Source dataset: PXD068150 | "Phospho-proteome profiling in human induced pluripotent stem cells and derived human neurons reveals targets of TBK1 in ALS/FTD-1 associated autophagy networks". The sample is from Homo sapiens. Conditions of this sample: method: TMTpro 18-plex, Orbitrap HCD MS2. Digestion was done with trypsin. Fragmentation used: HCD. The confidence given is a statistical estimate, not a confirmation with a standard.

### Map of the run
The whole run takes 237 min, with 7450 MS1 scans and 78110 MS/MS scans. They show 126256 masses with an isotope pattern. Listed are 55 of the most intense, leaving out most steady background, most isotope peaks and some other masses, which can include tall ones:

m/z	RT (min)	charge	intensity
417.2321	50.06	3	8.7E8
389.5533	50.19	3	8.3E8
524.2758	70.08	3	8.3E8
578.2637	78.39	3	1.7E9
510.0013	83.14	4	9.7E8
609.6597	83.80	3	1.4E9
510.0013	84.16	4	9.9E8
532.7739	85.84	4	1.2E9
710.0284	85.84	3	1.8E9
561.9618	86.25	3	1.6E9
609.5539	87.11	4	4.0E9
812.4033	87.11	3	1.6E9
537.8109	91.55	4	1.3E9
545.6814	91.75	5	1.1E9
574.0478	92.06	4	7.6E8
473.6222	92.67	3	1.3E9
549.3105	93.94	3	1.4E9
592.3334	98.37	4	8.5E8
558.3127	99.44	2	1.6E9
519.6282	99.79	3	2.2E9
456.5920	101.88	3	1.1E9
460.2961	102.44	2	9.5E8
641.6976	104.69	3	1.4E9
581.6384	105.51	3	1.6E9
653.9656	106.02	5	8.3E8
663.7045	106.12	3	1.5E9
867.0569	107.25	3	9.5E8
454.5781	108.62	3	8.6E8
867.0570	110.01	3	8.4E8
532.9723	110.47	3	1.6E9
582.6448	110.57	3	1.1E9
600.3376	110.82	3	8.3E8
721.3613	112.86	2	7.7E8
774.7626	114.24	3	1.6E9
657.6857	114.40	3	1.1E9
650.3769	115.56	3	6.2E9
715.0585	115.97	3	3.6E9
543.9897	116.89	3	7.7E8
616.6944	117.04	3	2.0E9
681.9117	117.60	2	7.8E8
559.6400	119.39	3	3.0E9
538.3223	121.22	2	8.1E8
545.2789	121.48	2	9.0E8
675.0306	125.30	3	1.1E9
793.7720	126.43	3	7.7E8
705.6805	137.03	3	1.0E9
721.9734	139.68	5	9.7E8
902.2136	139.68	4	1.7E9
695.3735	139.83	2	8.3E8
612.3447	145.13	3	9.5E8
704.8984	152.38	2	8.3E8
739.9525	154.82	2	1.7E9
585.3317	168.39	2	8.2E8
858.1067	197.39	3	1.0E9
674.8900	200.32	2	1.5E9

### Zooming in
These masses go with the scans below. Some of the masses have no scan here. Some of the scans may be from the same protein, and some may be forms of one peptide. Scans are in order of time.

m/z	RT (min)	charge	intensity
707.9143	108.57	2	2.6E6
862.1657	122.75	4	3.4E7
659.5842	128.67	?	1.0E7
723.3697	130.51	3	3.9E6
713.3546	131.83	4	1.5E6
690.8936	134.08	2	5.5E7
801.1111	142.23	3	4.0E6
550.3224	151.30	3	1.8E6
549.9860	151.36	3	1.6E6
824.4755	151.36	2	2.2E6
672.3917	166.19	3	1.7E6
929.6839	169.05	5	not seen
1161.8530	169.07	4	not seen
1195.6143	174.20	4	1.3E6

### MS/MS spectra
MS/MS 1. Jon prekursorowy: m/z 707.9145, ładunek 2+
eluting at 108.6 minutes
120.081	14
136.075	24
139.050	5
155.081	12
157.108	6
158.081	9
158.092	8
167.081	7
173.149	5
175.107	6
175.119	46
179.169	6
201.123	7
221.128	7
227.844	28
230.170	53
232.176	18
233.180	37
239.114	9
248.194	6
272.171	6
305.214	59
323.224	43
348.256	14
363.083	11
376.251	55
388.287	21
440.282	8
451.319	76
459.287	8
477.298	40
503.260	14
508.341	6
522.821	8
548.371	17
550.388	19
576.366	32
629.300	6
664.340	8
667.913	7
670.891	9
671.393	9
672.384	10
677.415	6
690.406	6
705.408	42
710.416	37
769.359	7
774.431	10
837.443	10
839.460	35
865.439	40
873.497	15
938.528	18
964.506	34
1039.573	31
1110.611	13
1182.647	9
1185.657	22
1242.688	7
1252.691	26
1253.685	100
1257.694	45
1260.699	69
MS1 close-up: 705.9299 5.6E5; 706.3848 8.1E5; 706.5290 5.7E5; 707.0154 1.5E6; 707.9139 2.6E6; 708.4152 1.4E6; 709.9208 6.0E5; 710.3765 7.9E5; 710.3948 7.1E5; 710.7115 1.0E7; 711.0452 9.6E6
Assigned peaks: 451.32 = y1 +K[TMTpro]; 550.39 = y2 +V; 710.42 = y3 +C[Carbamidomethyl]; 839.46 = y4 +E; 938.53 = y5 +V; 1039.57 = y6 +T; 376.25 = b1 +[TMTpro]-A; 477.30 = b2 +T; 576.37 = b3 +V; 705.41 = b4 +E; 865.44 = b5 +C[Carbamidomethyl]; 964.51 = b6 +V; 459.29 = b2-18; 348.26 = a1; 548.37 = a3; 677.42 = a4; 837.44 = a5; 305.21 = intact tag
What it could be:
#1 [TMTpro]-ATVEC[Carbamidomethyl]VK[TMTpro], very high, 99%
Protein: Cold shock domain-containing protein E1 (CSDE1, O75534)

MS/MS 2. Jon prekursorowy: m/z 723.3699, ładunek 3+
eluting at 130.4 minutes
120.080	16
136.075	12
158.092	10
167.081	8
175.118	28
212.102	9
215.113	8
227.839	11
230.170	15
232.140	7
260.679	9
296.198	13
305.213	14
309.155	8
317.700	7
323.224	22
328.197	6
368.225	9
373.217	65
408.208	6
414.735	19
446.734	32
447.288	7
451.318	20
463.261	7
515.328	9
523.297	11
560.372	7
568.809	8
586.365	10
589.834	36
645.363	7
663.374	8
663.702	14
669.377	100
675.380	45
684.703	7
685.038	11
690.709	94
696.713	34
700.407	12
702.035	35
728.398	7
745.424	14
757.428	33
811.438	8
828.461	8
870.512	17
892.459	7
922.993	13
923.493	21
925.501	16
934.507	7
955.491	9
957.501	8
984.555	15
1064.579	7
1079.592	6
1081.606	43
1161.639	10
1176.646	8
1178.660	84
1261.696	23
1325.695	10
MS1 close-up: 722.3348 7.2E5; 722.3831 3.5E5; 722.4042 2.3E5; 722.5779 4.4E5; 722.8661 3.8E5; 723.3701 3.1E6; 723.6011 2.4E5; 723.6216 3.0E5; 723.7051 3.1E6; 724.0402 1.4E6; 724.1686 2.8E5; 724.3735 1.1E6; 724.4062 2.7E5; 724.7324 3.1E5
Assigned peaks: 175.12 = y1 +R; 232.14 = y2 +G; 515.33 = y5 +GLL; 586.37 = y6 +A; 700.41 = y7 +N; 757.43 = y8 +G; 870.51 = y9 +L; 984.56 = y10 +N; 1081.61 = y11 +P; 1178.66 = y12 +P; 589.83 = y12(2+); 1325.70 = y13 +M[Oxidation]; 158.09 = y1-17; 215.11 = y2-17; 328.20 = y3-17; 1064.58 = y11-17; 1161.64 = y12-17; 1261.70 = y13-64; 645.36 = b3-17; 745.42 = b4-98; 373.22 = b4-98(2+); 892.46 = b5-98; 446.73 = b5-98(2+); 690.71 = p-98(3+); 702.04 = p-64(3+); 212.10 = internal PN; 309.16 = internal PPN; 305.21 = intact tag
What it could be:
#1 [TMTpro]-RSNT[Phospho]M[Oxidation]PPNLGNAGLLGR, high, 90%
#2 [TMTpro]-RS[Phospho]NTM[Oxidation]PPNLGNAGLLGR, very low, 10%
Protein: SH3KBP1-binding protein 1 (SHKBP1, Q8TBC3)

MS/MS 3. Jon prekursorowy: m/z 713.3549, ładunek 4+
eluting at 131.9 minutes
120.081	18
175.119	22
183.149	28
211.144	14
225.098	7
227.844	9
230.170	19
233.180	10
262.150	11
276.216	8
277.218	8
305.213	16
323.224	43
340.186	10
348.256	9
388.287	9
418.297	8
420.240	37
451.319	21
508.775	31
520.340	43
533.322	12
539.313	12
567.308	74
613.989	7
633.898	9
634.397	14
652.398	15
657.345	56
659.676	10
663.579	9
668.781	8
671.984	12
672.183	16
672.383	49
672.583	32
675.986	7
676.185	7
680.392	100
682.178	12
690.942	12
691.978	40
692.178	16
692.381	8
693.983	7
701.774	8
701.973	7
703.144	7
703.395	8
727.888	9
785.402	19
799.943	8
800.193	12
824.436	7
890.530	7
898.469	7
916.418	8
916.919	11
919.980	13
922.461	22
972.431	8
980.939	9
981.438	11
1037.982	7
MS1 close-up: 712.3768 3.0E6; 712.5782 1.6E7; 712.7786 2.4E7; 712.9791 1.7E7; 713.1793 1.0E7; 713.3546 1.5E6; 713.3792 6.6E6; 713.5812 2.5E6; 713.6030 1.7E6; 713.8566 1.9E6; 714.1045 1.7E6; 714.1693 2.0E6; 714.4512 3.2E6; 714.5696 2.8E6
Assigned peaks: 175.12 = y1 +R; 657.35 = y6; 785.40 = y7 +Q; 922.46 = y8 +H; 916.42 = y16(2+); 980.94 = y17(2+) +E; 420.24 = b1 +[TMTpro]-D; 567.31 = b2 +F; 680.39 = b3 +L; 890.53 = b5 +PL; 972.43 = y17-17(2+); 539.31 = a2; 652.40 = a3; 183.15 = internal LP-28; 211.14 = internal LP; 340.19 = internal PLE; 120.08 = immonium F; 305.21 = intact tag; 916.92 = y16(2+) isotope; 981.44 = y17(2+) isotope
What it could be:
#1 [TMTpro]-DFLPLETTNNNNNHHQPGAWAR, high, 90%
Protein: Terminal nucleotidyltransferase 4B (TENT4B, Q8NDF8)

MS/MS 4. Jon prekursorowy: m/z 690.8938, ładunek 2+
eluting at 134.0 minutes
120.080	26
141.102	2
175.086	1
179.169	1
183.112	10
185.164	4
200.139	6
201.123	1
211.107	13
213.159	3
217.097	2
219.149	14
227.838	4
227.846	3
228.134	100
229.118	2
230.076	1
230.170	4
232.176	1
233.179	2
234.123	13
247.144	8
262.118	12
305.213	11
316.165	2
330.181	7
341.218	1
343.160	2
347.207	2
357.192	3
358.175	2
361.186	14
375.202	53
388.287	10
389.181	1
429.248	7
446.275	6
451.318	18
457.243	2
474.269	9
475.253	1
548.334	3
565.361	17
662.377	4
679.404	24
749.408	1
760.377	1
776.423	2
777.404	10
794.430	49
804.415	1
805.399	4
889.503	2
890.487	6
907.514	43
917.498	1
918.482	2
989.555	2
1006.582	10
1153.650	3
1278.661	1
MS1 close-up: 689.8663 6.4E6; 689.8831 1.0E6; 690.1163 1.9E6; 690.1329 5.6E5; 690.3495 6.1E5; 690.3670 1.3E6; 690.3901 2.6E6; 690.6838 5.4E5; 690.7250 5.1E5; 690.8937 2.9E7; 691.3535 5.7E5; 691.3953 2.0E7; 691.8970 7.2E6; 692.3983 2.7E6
Assigned peaks: 451.32 = y1 +K[TMTpro]; 565.36 = y2 +N; 679.40 = y3 +N; 794.43 = y4 +D; 907.51 = y5 +I; 1006.58 = y6 +V; 1153.65 = y7 +F; 228.13 = b2 +IN; 375.20 = b3 +F; 474.27 = b4 +V; 548.33 = y2-17; 662.38 = y3-17; 776.42 = y4-18; 777.40 = y4-17; 889.50 = y5-18; 890.49 = y5-17; 989.56 = y6-17; 211.11 = b2-17; 357.19 = b3-18; 358.18 = b3-17; 457.24 = b4-17; 200.14 = a2; 347.21 = a3; 446.28 = a4; 185.16 = internal VI-28; 201.12 = internal ID-28; 213.16 = internal VI; 219.15 = internal FV-28; 229.12 = internal ID; 230.08 = internal DN; 234.12 = internal NF-28; 247.14 = internal FV; 262.12 = internal NF; 343.16 = internal IDN; 361.19 = internal NFV; 475.25 = internal FVID; 120.08 = immonium F; 305.21 = intact tag
What it could be:
#1 INFVIDNNK[TMTpro], very high, 99%
Protein: Cold shock domain-containing protein E1 (CSDE1, O75534)

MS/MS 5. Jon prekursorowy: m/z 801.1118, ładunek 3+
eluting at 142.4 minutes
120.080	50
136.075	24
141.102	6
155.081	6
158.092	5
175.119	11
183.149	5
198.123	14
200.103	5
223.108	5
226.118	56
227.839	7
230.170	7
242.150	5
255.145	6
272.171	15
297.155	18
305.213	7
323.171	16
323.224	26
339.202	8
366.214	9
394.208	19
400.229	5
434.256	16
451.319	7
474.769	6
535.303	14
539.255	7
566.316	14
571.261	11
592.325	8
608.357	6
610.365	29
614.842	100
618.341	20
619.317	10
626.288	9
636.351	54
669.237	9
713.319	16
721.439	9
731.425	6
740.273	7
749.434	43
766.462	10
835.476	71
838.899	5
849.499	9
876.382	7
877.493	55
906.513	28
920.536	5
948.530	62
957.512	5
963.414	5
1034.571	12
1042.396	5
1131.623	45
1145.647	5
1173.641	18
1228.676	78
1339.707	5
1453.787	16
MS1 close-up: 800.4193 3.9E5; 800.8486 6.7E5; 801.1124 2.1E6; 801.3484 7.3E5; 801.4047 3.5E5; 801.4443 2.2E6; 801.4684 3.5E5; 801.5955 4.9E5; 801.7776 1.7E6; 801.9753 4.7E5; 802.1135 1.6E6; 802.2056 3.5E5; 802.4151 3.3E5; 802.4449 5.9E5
Assigned peaks: 175.12 = y1 +R; 272.17 = y2 +P; 400.23 = y3 +Q; 610.37 = y5 +PL; 835.48 = y7 +PQ; 906.51 = y8 +A; 1034.57 = y9 +Q; 1131.62 = y10 +P; 566.32 = y10(2+); 1228.68 = y11 +P; 614.84 = y11(2+); 1453.79 = y13 +PQ; 434.26 = b1 +[TMTpro]-E; 535.30 = b2 +T; 636.35 = b3 +T; 749.43 = b4 +L; 877.49 = b5 +Q; 948.53 = b6 +A; 1173.64 = b8 +PQ; 158.09 = y1-17; 255.15 = y2-17; 1339.71 = y12-17; 618.34 = b3-18; 731.43 = b4-18; 608.36 = a3; 721.44 = a4; 849.50 = a5; 920.54 = a6; 1145.65 = a8; 198.12 = internal PQ-28; 200.10 = internal QA; 226.12 = internal PQ; 242.15 = internal LQ; 297.16 = internal QAP; 323.17 = internal PQP; 339.20 = internal QPL; 394.21 = internal APQP; 619.32 = internal PQPPQA; 305.21 = intact tag
What it could be:
#1 [TMTpro]-ETTLQAPQPPQAPQPLQPR, very high, 99%
Protein: Isoform 3 of Periphilin-1 (PPHLN1, Q8NEY8-3)

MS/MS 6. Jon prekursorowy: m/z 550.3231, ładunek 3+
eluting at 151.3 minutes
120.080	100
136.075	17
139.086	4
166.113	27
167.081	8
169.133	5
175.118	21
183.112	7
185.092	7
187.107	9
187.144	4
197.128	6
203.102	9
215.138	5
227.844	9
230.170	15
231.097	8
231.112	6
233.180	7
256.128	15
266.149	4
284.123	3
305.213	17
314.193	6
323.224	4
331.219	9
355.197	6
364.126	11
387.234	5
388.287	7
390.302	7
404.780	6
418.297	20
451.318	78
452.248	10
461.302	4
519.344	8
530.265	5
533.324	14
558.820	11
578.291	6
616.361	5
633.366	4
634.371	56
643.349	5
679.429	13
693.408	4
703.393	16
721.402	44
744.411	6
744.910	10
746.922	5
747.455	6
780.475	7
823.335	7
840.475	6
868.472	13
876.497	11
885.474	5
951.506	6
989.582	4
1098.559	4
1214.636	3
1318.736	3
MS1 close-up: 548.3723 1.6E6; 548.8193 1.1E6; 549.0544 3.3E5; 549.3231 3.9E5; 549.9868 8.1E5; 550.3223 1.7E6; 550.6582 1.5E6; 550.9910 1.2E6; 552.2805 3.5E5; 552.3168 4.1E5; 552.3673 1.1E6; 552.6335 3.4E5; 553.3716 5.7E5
Assigned peaks: 451.32 = y1 +K[TMTpro]; 679.43 = y3 +EV; 780.48 = y4 +T; 418.30 = b1 +[TMTpro]-L; 519.34 = b2 +T; 634.37 = b3 +D; 721.40 = b4 +S; 868.47 = b5 +F; 1098.56 = b7 +TE; 616.36 = b3-18; 703.39 = b4-18; 951.51 = b6-18; 390.30 = a1; 693.41 = a4; 840.48 = a5; 203.10 = internal TE-28; 231.10 = internal TE; 120.08 = immonium F; 305.21 = intact tag
What it could be:
#1 [TMTpro]-LTDSFTEVK[TMTpro] as its M+1 isotope, very high, 99%
Protein: Terminal nucleotidyltransferase 4B (TENT4B, Q8NDF8)

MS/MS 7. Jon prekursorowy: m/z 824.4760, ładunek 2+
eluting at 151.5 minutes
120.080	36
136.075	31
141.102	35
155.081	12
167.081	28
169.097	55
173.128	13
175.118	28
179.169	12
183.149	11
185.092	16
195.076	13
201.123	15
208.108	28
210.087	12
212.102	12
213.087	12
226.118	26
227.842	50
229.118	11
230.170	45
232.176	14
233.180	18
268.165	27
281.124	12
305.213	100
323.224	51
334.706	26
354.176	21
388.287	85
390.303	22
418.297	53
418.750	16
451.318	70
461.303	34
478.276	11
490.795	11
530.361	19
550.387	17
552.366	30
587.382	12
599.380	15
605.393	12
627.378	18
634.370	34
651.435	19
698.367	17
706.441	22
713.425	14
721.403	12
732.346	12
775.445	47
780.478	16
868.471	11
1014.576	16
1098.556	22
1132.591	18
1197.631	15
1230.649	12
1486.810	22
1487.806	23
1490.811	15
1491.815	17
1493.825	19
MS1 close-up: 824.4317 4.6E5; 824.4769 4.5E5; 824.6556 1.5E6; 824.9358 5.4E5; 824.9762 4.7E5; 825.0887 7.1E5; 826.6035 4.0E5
Assigned peaks: 451.32 = y1 +K[TMTpro]; 550.39 = y2 +V; 780.48 = y4 +TE; 1014.58 = y6 +SF; 1230.65 = y8 +TD; 418.30 = b1 +[TMTpro]-L; 634.37 = b3 +TD; 721.40 = b4 +S; 868.47 = b5 +F; 1098.56 = b7 +TE; 1197.63 = b8 +V; 390.30 = a1; 120.08 = immonium F; 305.21 = intact tag
What it could be:
#1 [TMTpro]-LTDSFTEVK[TMTpro], very high, 99%
Protein: Terminal nucleotidyltransferase 4B (TENT4B, Q8NDF8)

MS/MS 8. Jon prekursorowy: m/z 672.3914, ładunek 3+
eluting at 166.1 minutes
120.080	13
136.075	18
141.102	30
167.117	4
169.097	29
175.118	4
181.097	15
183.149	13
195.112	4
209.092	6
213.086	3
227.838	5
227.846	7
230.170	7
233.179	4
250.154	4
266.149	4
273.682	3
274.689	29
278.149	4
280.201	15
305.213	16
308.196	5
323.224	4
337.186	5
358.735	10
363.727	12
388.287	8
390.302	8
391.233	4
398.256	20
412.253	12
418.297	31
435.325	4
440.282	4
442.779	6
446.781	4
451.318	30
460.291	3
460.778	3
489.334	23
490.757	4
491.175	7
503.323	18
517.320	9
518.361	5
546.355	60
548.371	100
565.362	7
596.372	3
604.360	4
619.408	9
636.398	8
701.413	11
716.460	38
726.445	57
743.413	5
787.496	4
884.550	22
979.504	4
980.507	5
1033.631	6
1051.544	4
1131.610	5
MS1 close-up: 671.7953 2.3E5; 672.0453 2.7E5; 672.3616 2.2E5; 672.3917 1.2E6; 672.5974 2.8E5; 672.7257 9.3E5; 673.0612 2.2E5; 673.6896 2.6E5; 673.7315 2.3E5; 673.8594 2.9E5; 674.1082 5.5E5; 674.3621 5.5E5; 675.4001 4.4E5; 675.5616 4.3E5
Assigned peaks: none made
What it could be: no confident match

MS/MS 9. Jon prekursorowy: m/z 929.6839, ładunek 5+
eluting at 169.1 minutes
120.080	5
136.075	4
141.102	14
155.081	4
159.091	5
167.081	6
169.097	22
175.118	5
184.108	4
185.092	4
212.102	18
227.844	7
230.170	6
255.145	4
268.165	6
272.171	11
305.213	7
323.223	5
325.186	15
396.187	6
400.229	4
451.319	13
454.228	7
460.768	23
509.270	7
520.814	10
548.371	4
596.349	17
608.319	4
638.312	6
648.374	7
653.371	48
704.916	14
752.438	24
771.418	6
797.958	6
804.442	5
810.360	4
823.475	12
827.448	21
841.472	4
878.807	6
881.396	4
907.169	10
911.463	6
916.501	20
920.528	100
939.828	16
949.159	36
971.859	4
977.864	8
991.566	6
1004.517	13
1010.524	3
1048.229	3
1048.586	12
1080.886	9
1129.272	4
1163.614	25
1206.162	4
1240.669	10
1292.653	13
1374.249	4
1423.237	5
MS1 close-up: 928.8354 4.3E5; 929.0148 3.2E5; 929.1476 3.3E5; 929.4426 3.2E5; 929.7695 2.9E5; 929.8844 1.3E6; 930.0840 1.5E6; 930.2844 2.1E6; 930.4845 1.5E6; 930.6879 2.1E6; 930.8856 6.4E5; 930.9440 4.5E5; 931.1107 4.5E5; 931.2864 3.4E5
Assigned peaks: 175.12 = y1 +R; 272.17 = y2 +P; 400.23 = y3 +Q; 596.35 = y5 +PV; 653.37 = y6 +G; 752.44 = y7 +V; 823.48 = y8 +A; 920.53 = y9 +P; 460.77 = y9(2+); 991.57 = y10 +A; 1048.59 = y11 +G; 608.32 = b3 +[TMTpro]-SSE; 520.81 = b4(2+) +K[TMTpro]; 648.37 = b7(2+) +PTG; 704.92 = b8(2+) +L; 797.96 = b9(2+) +W; 841.47 = b10(2+) +S; 771.42 = b16(3+); 1206.16 = b17(2+) +V; 804.44 = b17(3+); 911.46 = b20(3+) +S[Phospho]PG; 1423.24 = b21(2+) +L; 949.16 = b21(3+); 1010.52 = b23(3+) +PS; 1080.89 = b25(3+) +PN; 255.15 = y2-17; 1240.67 = b18-98(2+); 1374.25 = b21-98(2+); 141.10 = internal AP-28; 155.08 = internal PG; 167.08 = internal PS-18; 169.10 = internal AP; 184.11 = internal PN-28; 185.09 = internal PS; 212.10 = internal PN; 268.17 = internal PGL; 325.19 = internal PNL; 396.19 = internal PSPN; 454.23 = internal PNLE; 509.27 = internal PSPNL; 638.31 = internal PSPNLE; 159.09 = immonium W; 305.21 = intact tag
What it could be:
#1 [TMTpro]-SSEK[TMTpro]PTGLWSTASSQRVS[Phospho]PGLPSPNLENGAPAVGPVQPR, low, 60%
#2 [TMTpro]-SSEK[TMTpro]PTGLWSTAS[Phospho]SQRVSPGLPSPNLENGAPAVGPVQPR, very low, 10%
#3 [TMTpro]-SSEK[TMTpro]PTGLWSTASS[Phospho]QRVSPGLPSPNLENGAPAVGPVQPR, very low, 10%
#4 [TMTpro]-SSEK[TMTpro]PTGLWST[Phospho]ASSQRVSPGLPSPNLENGAPAVGPVQPR, very low, 5%
Protein: LIM domain-containing protein 1 (LIMD1, Q9UGP4)

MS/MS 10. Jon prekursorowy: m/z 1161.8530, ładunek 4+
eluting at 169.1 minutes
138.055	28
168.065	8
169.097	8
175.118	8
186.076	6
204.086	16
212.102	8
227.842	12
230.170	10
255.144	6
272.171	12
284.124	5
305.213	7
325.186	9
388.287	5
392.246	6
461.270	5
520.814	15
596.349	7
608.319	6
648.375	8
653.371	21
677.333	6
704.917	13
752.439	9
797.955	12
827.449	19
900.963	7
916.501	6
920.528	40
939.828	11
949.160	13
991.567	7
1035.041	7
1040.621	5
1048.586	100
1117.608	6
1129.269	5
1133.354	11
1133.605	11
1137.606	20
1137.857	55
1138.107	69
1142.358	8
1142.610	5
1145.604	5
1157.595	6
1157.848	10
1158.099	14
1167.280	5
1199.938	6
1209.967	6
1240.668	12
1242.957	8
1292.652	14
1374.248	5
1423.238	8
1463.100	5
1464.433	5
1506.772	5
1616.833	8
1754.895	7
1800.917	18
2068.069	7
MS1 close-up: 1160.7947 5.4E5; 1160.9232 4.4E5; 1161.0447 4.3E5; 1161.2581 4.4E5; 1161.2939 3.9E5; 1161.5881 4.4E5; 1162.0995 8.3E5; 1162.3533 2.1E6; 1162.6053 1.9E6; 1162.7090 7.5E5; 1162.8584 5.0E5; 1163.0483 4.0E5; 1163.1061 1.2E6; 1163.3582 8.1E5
Assigned peaks: 175.12 = y1 +R; 272.17 = y2 +P; 596.35 = y5 +PVQ; 653.37 = y6 +G; 752.44 = y7 +V; 920.53 = y9 +PA; 991.57 = y10 +A; 1048.59 = y11 +G; 392.25 = b1 +[TMTpro]-S; 608.32 = b3 +SE; 1040.62 = b4 +K[TMTpro]; 520.81 = b4(2+); 648.38 = b7(2+) +PTG; 704.92 = b8(2+) +L; 797.96 = b9(2+) +W; 1423.24 = b21(2+); 949.16 = b21(3+); 255.14 = y2-17; 1145.60 = y12-17; 461.27 = b2-18; 1240.67 = b18-98(2+); 1374.25 = b21-98(2+); 1506.77 = b23-17(2+); 1157.60 = p-17(4+); 169.10 = internal AP; 212.10 = internal PN; 325.19 = internal PNL; 305.21 = intact tag; 1157.85 = p-17(4+) isotope; 1158.10 = p-17(4+) 2nd isotope
What it could be:
#1 [TMTpro]-SSEK[TMTpro]PTGLWSTASSQRVS[Phospho]PGLPSPNLENGAPAVGPVQPR, low, 40%
#2 [TMTpro]-SSEK[TMTpro]PTGLWS[Phospho]TASSQRVSPGLPSPNLENGAPAVGPVQPR, very low, 15%
#3 [TMTpro]-SSEK[TMTpro]PTGLWSTAS[Phospho]SQRVSPGLPSPNLENGAPAVGPVQPR, very low, 15%
#4 [TMTpro]-SSEK[TMTpro]PTGLWSTASS[Phospho]QRVSPGLPSPNLENGAPAVGPVQPR, very low, 15%
Protein: LIM domain-containing protein 1 (LIMD1, Q9UGP4), if the peptide is right

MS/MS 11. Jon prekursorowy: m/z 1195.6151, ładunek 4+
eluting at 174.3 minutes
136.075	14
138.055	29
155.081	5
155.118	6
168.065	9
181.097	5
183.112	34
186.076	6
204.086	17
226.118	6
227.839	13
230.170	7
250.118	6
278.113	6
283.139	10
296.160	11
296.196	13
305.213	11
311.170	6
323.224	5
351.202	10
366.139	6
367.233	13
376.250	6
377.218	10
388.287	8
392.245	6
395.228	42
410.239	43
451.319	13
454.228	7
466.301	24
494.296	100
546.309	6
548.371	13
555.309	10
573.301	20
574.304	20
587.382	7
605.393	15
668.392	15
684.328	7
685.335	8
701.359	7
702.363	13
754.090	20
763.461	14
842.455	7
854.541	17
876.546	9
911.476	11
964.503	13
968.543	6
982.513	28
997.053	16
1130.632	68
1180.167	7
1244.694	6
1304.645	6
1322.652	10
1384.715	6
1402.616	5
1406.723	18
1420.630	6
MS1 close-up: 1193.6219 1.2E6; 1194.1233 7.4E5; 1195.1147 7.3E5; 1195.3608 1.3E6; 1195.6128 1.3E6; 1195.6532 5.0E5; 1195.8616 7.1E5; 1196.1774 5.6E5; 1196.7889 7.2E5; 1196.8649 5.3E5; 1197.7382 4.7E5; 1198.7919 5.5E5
Assigned peaks: 451.32 = y1 +K[TMTpro]; 548.37 = y2 +P; 605.39 = y3 +G; 763.46 = y5 +GT; 876.55 = y6 +L; 1406.72 = y11; 968.54 = y13(2+) +PK[TMTpro]; 997.05 = y14(2+) +G; 1130.63 = y17(2+) +PGL; 754.09 = y17(3+); 1180.17 = y18(2+) +V; 392.25 = b1 +[TMTpro]-S; 555.31 = b2 +Y; 668.39 = b3 +L; 842.46 = b5 +SS; 587.38 = y3-18; 911.48 = b6-98; 982.51 = b7-98; 1420.63 = b11-18; 226.12 = internal PAG; 367.23 = internal VPGL; 454.23 = internal PAGLD; 854.54 = internal PGLGPK[TMTpro]; 136.08 = immonium Y; 305.21 = intact tag
What it could be:
#1 [TMTpro]-SYLSSS[Phospho]APSSSPAGLDGSQQGAVPGLGPK[TMTpro]PGC[Carbamidomethyl]TDLGTGPK[TMTpro] as its M+1 isotope, low, 55%
#2 [TMTpro]-SYLSSSAPSSS[Phospho]PAGLDGSQQGAVPGLGPK[TMTpro]PGC[Carbamidomethyl]TDLGTGPK[TMTpro] as its M+1 isotope, very low, 15%
#3 [TMTpro]-SYLSSSAPS[Phospho]SSPAGLDGSQQGAVPGLGPK[TMTpro]PGC[Carbamidomethyl]TDLGTGPK[TMTpro] as its M+1 isotope, very low, 5%
Protein: LIM domain-containing protein 1 (LIMD1, Q9UGP4), if the peptide is right

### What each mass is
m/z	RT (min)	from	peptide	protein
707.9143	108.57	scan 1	[TMTpro]-ATVEC[Carbamidomethyl]VK[TMTpro]	CSDE1
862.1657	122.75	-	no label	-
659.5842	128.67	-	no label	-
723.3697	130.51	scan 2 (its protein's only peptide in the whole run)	[TMTpro]-RSNT[Phospho]M[Oxidation]PPNLGNAGLLGR (site uncertain)	SHKBP1 (rests on one peptide)
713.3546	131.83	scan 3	[TMTpro]-DFLPLETTNNNNNHHQPGAWAR	TENT4B
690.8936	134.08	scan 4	INFVIDNNK[TMTpro]	CSDE1
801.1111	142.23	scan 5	[TMTpro]-ETTLQAPQPPQAPQPLQPR	PPHLN1
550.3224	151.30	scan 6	[TMTpro]-LTDSFTEVK[TMTpro] as its M+1 isotope	TENT4B
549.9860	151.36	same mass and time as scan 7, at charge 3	[TMTpro]-LTDSFTEVK[TMTpro]	TENT4B
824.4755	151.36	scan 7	[TMTpro]-LTDSFTEVK[TMTpro]	TENT4B
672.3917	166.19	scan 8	no label	-
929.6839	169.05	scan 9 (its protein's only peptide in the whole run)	[TMTpro]-SSEK[TMTpro]PTGLWSTASSQRVS[Phospho]PGLPSPNLENGAPAVGPVQPR (site uncertain)	LIMD1 (rests on one peptide)
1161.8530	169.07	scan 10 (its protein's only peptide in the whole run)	[TMTpro]-SSEK[TMTpro]PTGLWSTASSQRVS[Phospho]PGLPSPNLENGAPAVGPVQPR (only a guess)	LIMD1, if the peptide is right (rests on one peptide)
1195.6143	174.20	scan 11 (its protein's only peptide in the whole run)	[TMTpro]-SYLSSS[Phospho]APSSSPAGLDGSQQGAVPGLGPK[TMTpro]PGC[Carbamidomethyl]TDLGTGPK[TMTpro] as its M+1 isotope (uncertain)	LIMD1, if the peptide is right (rests on one peptide)

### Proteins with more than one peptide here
- Scans 1 and 4: 2 peptides of Cold shock domain-containing protein E1 (CSDE1, O75534). These scans cover residues 158-166 and 676-682 of its 798 residues.
- Scans 3, 6 and 7: 2 peptides of Terminal nucleotidyltransferase 4B (TENT4B, Q8NDF8). These scans cover residues 20-41 and 222-230 of its 572 residues.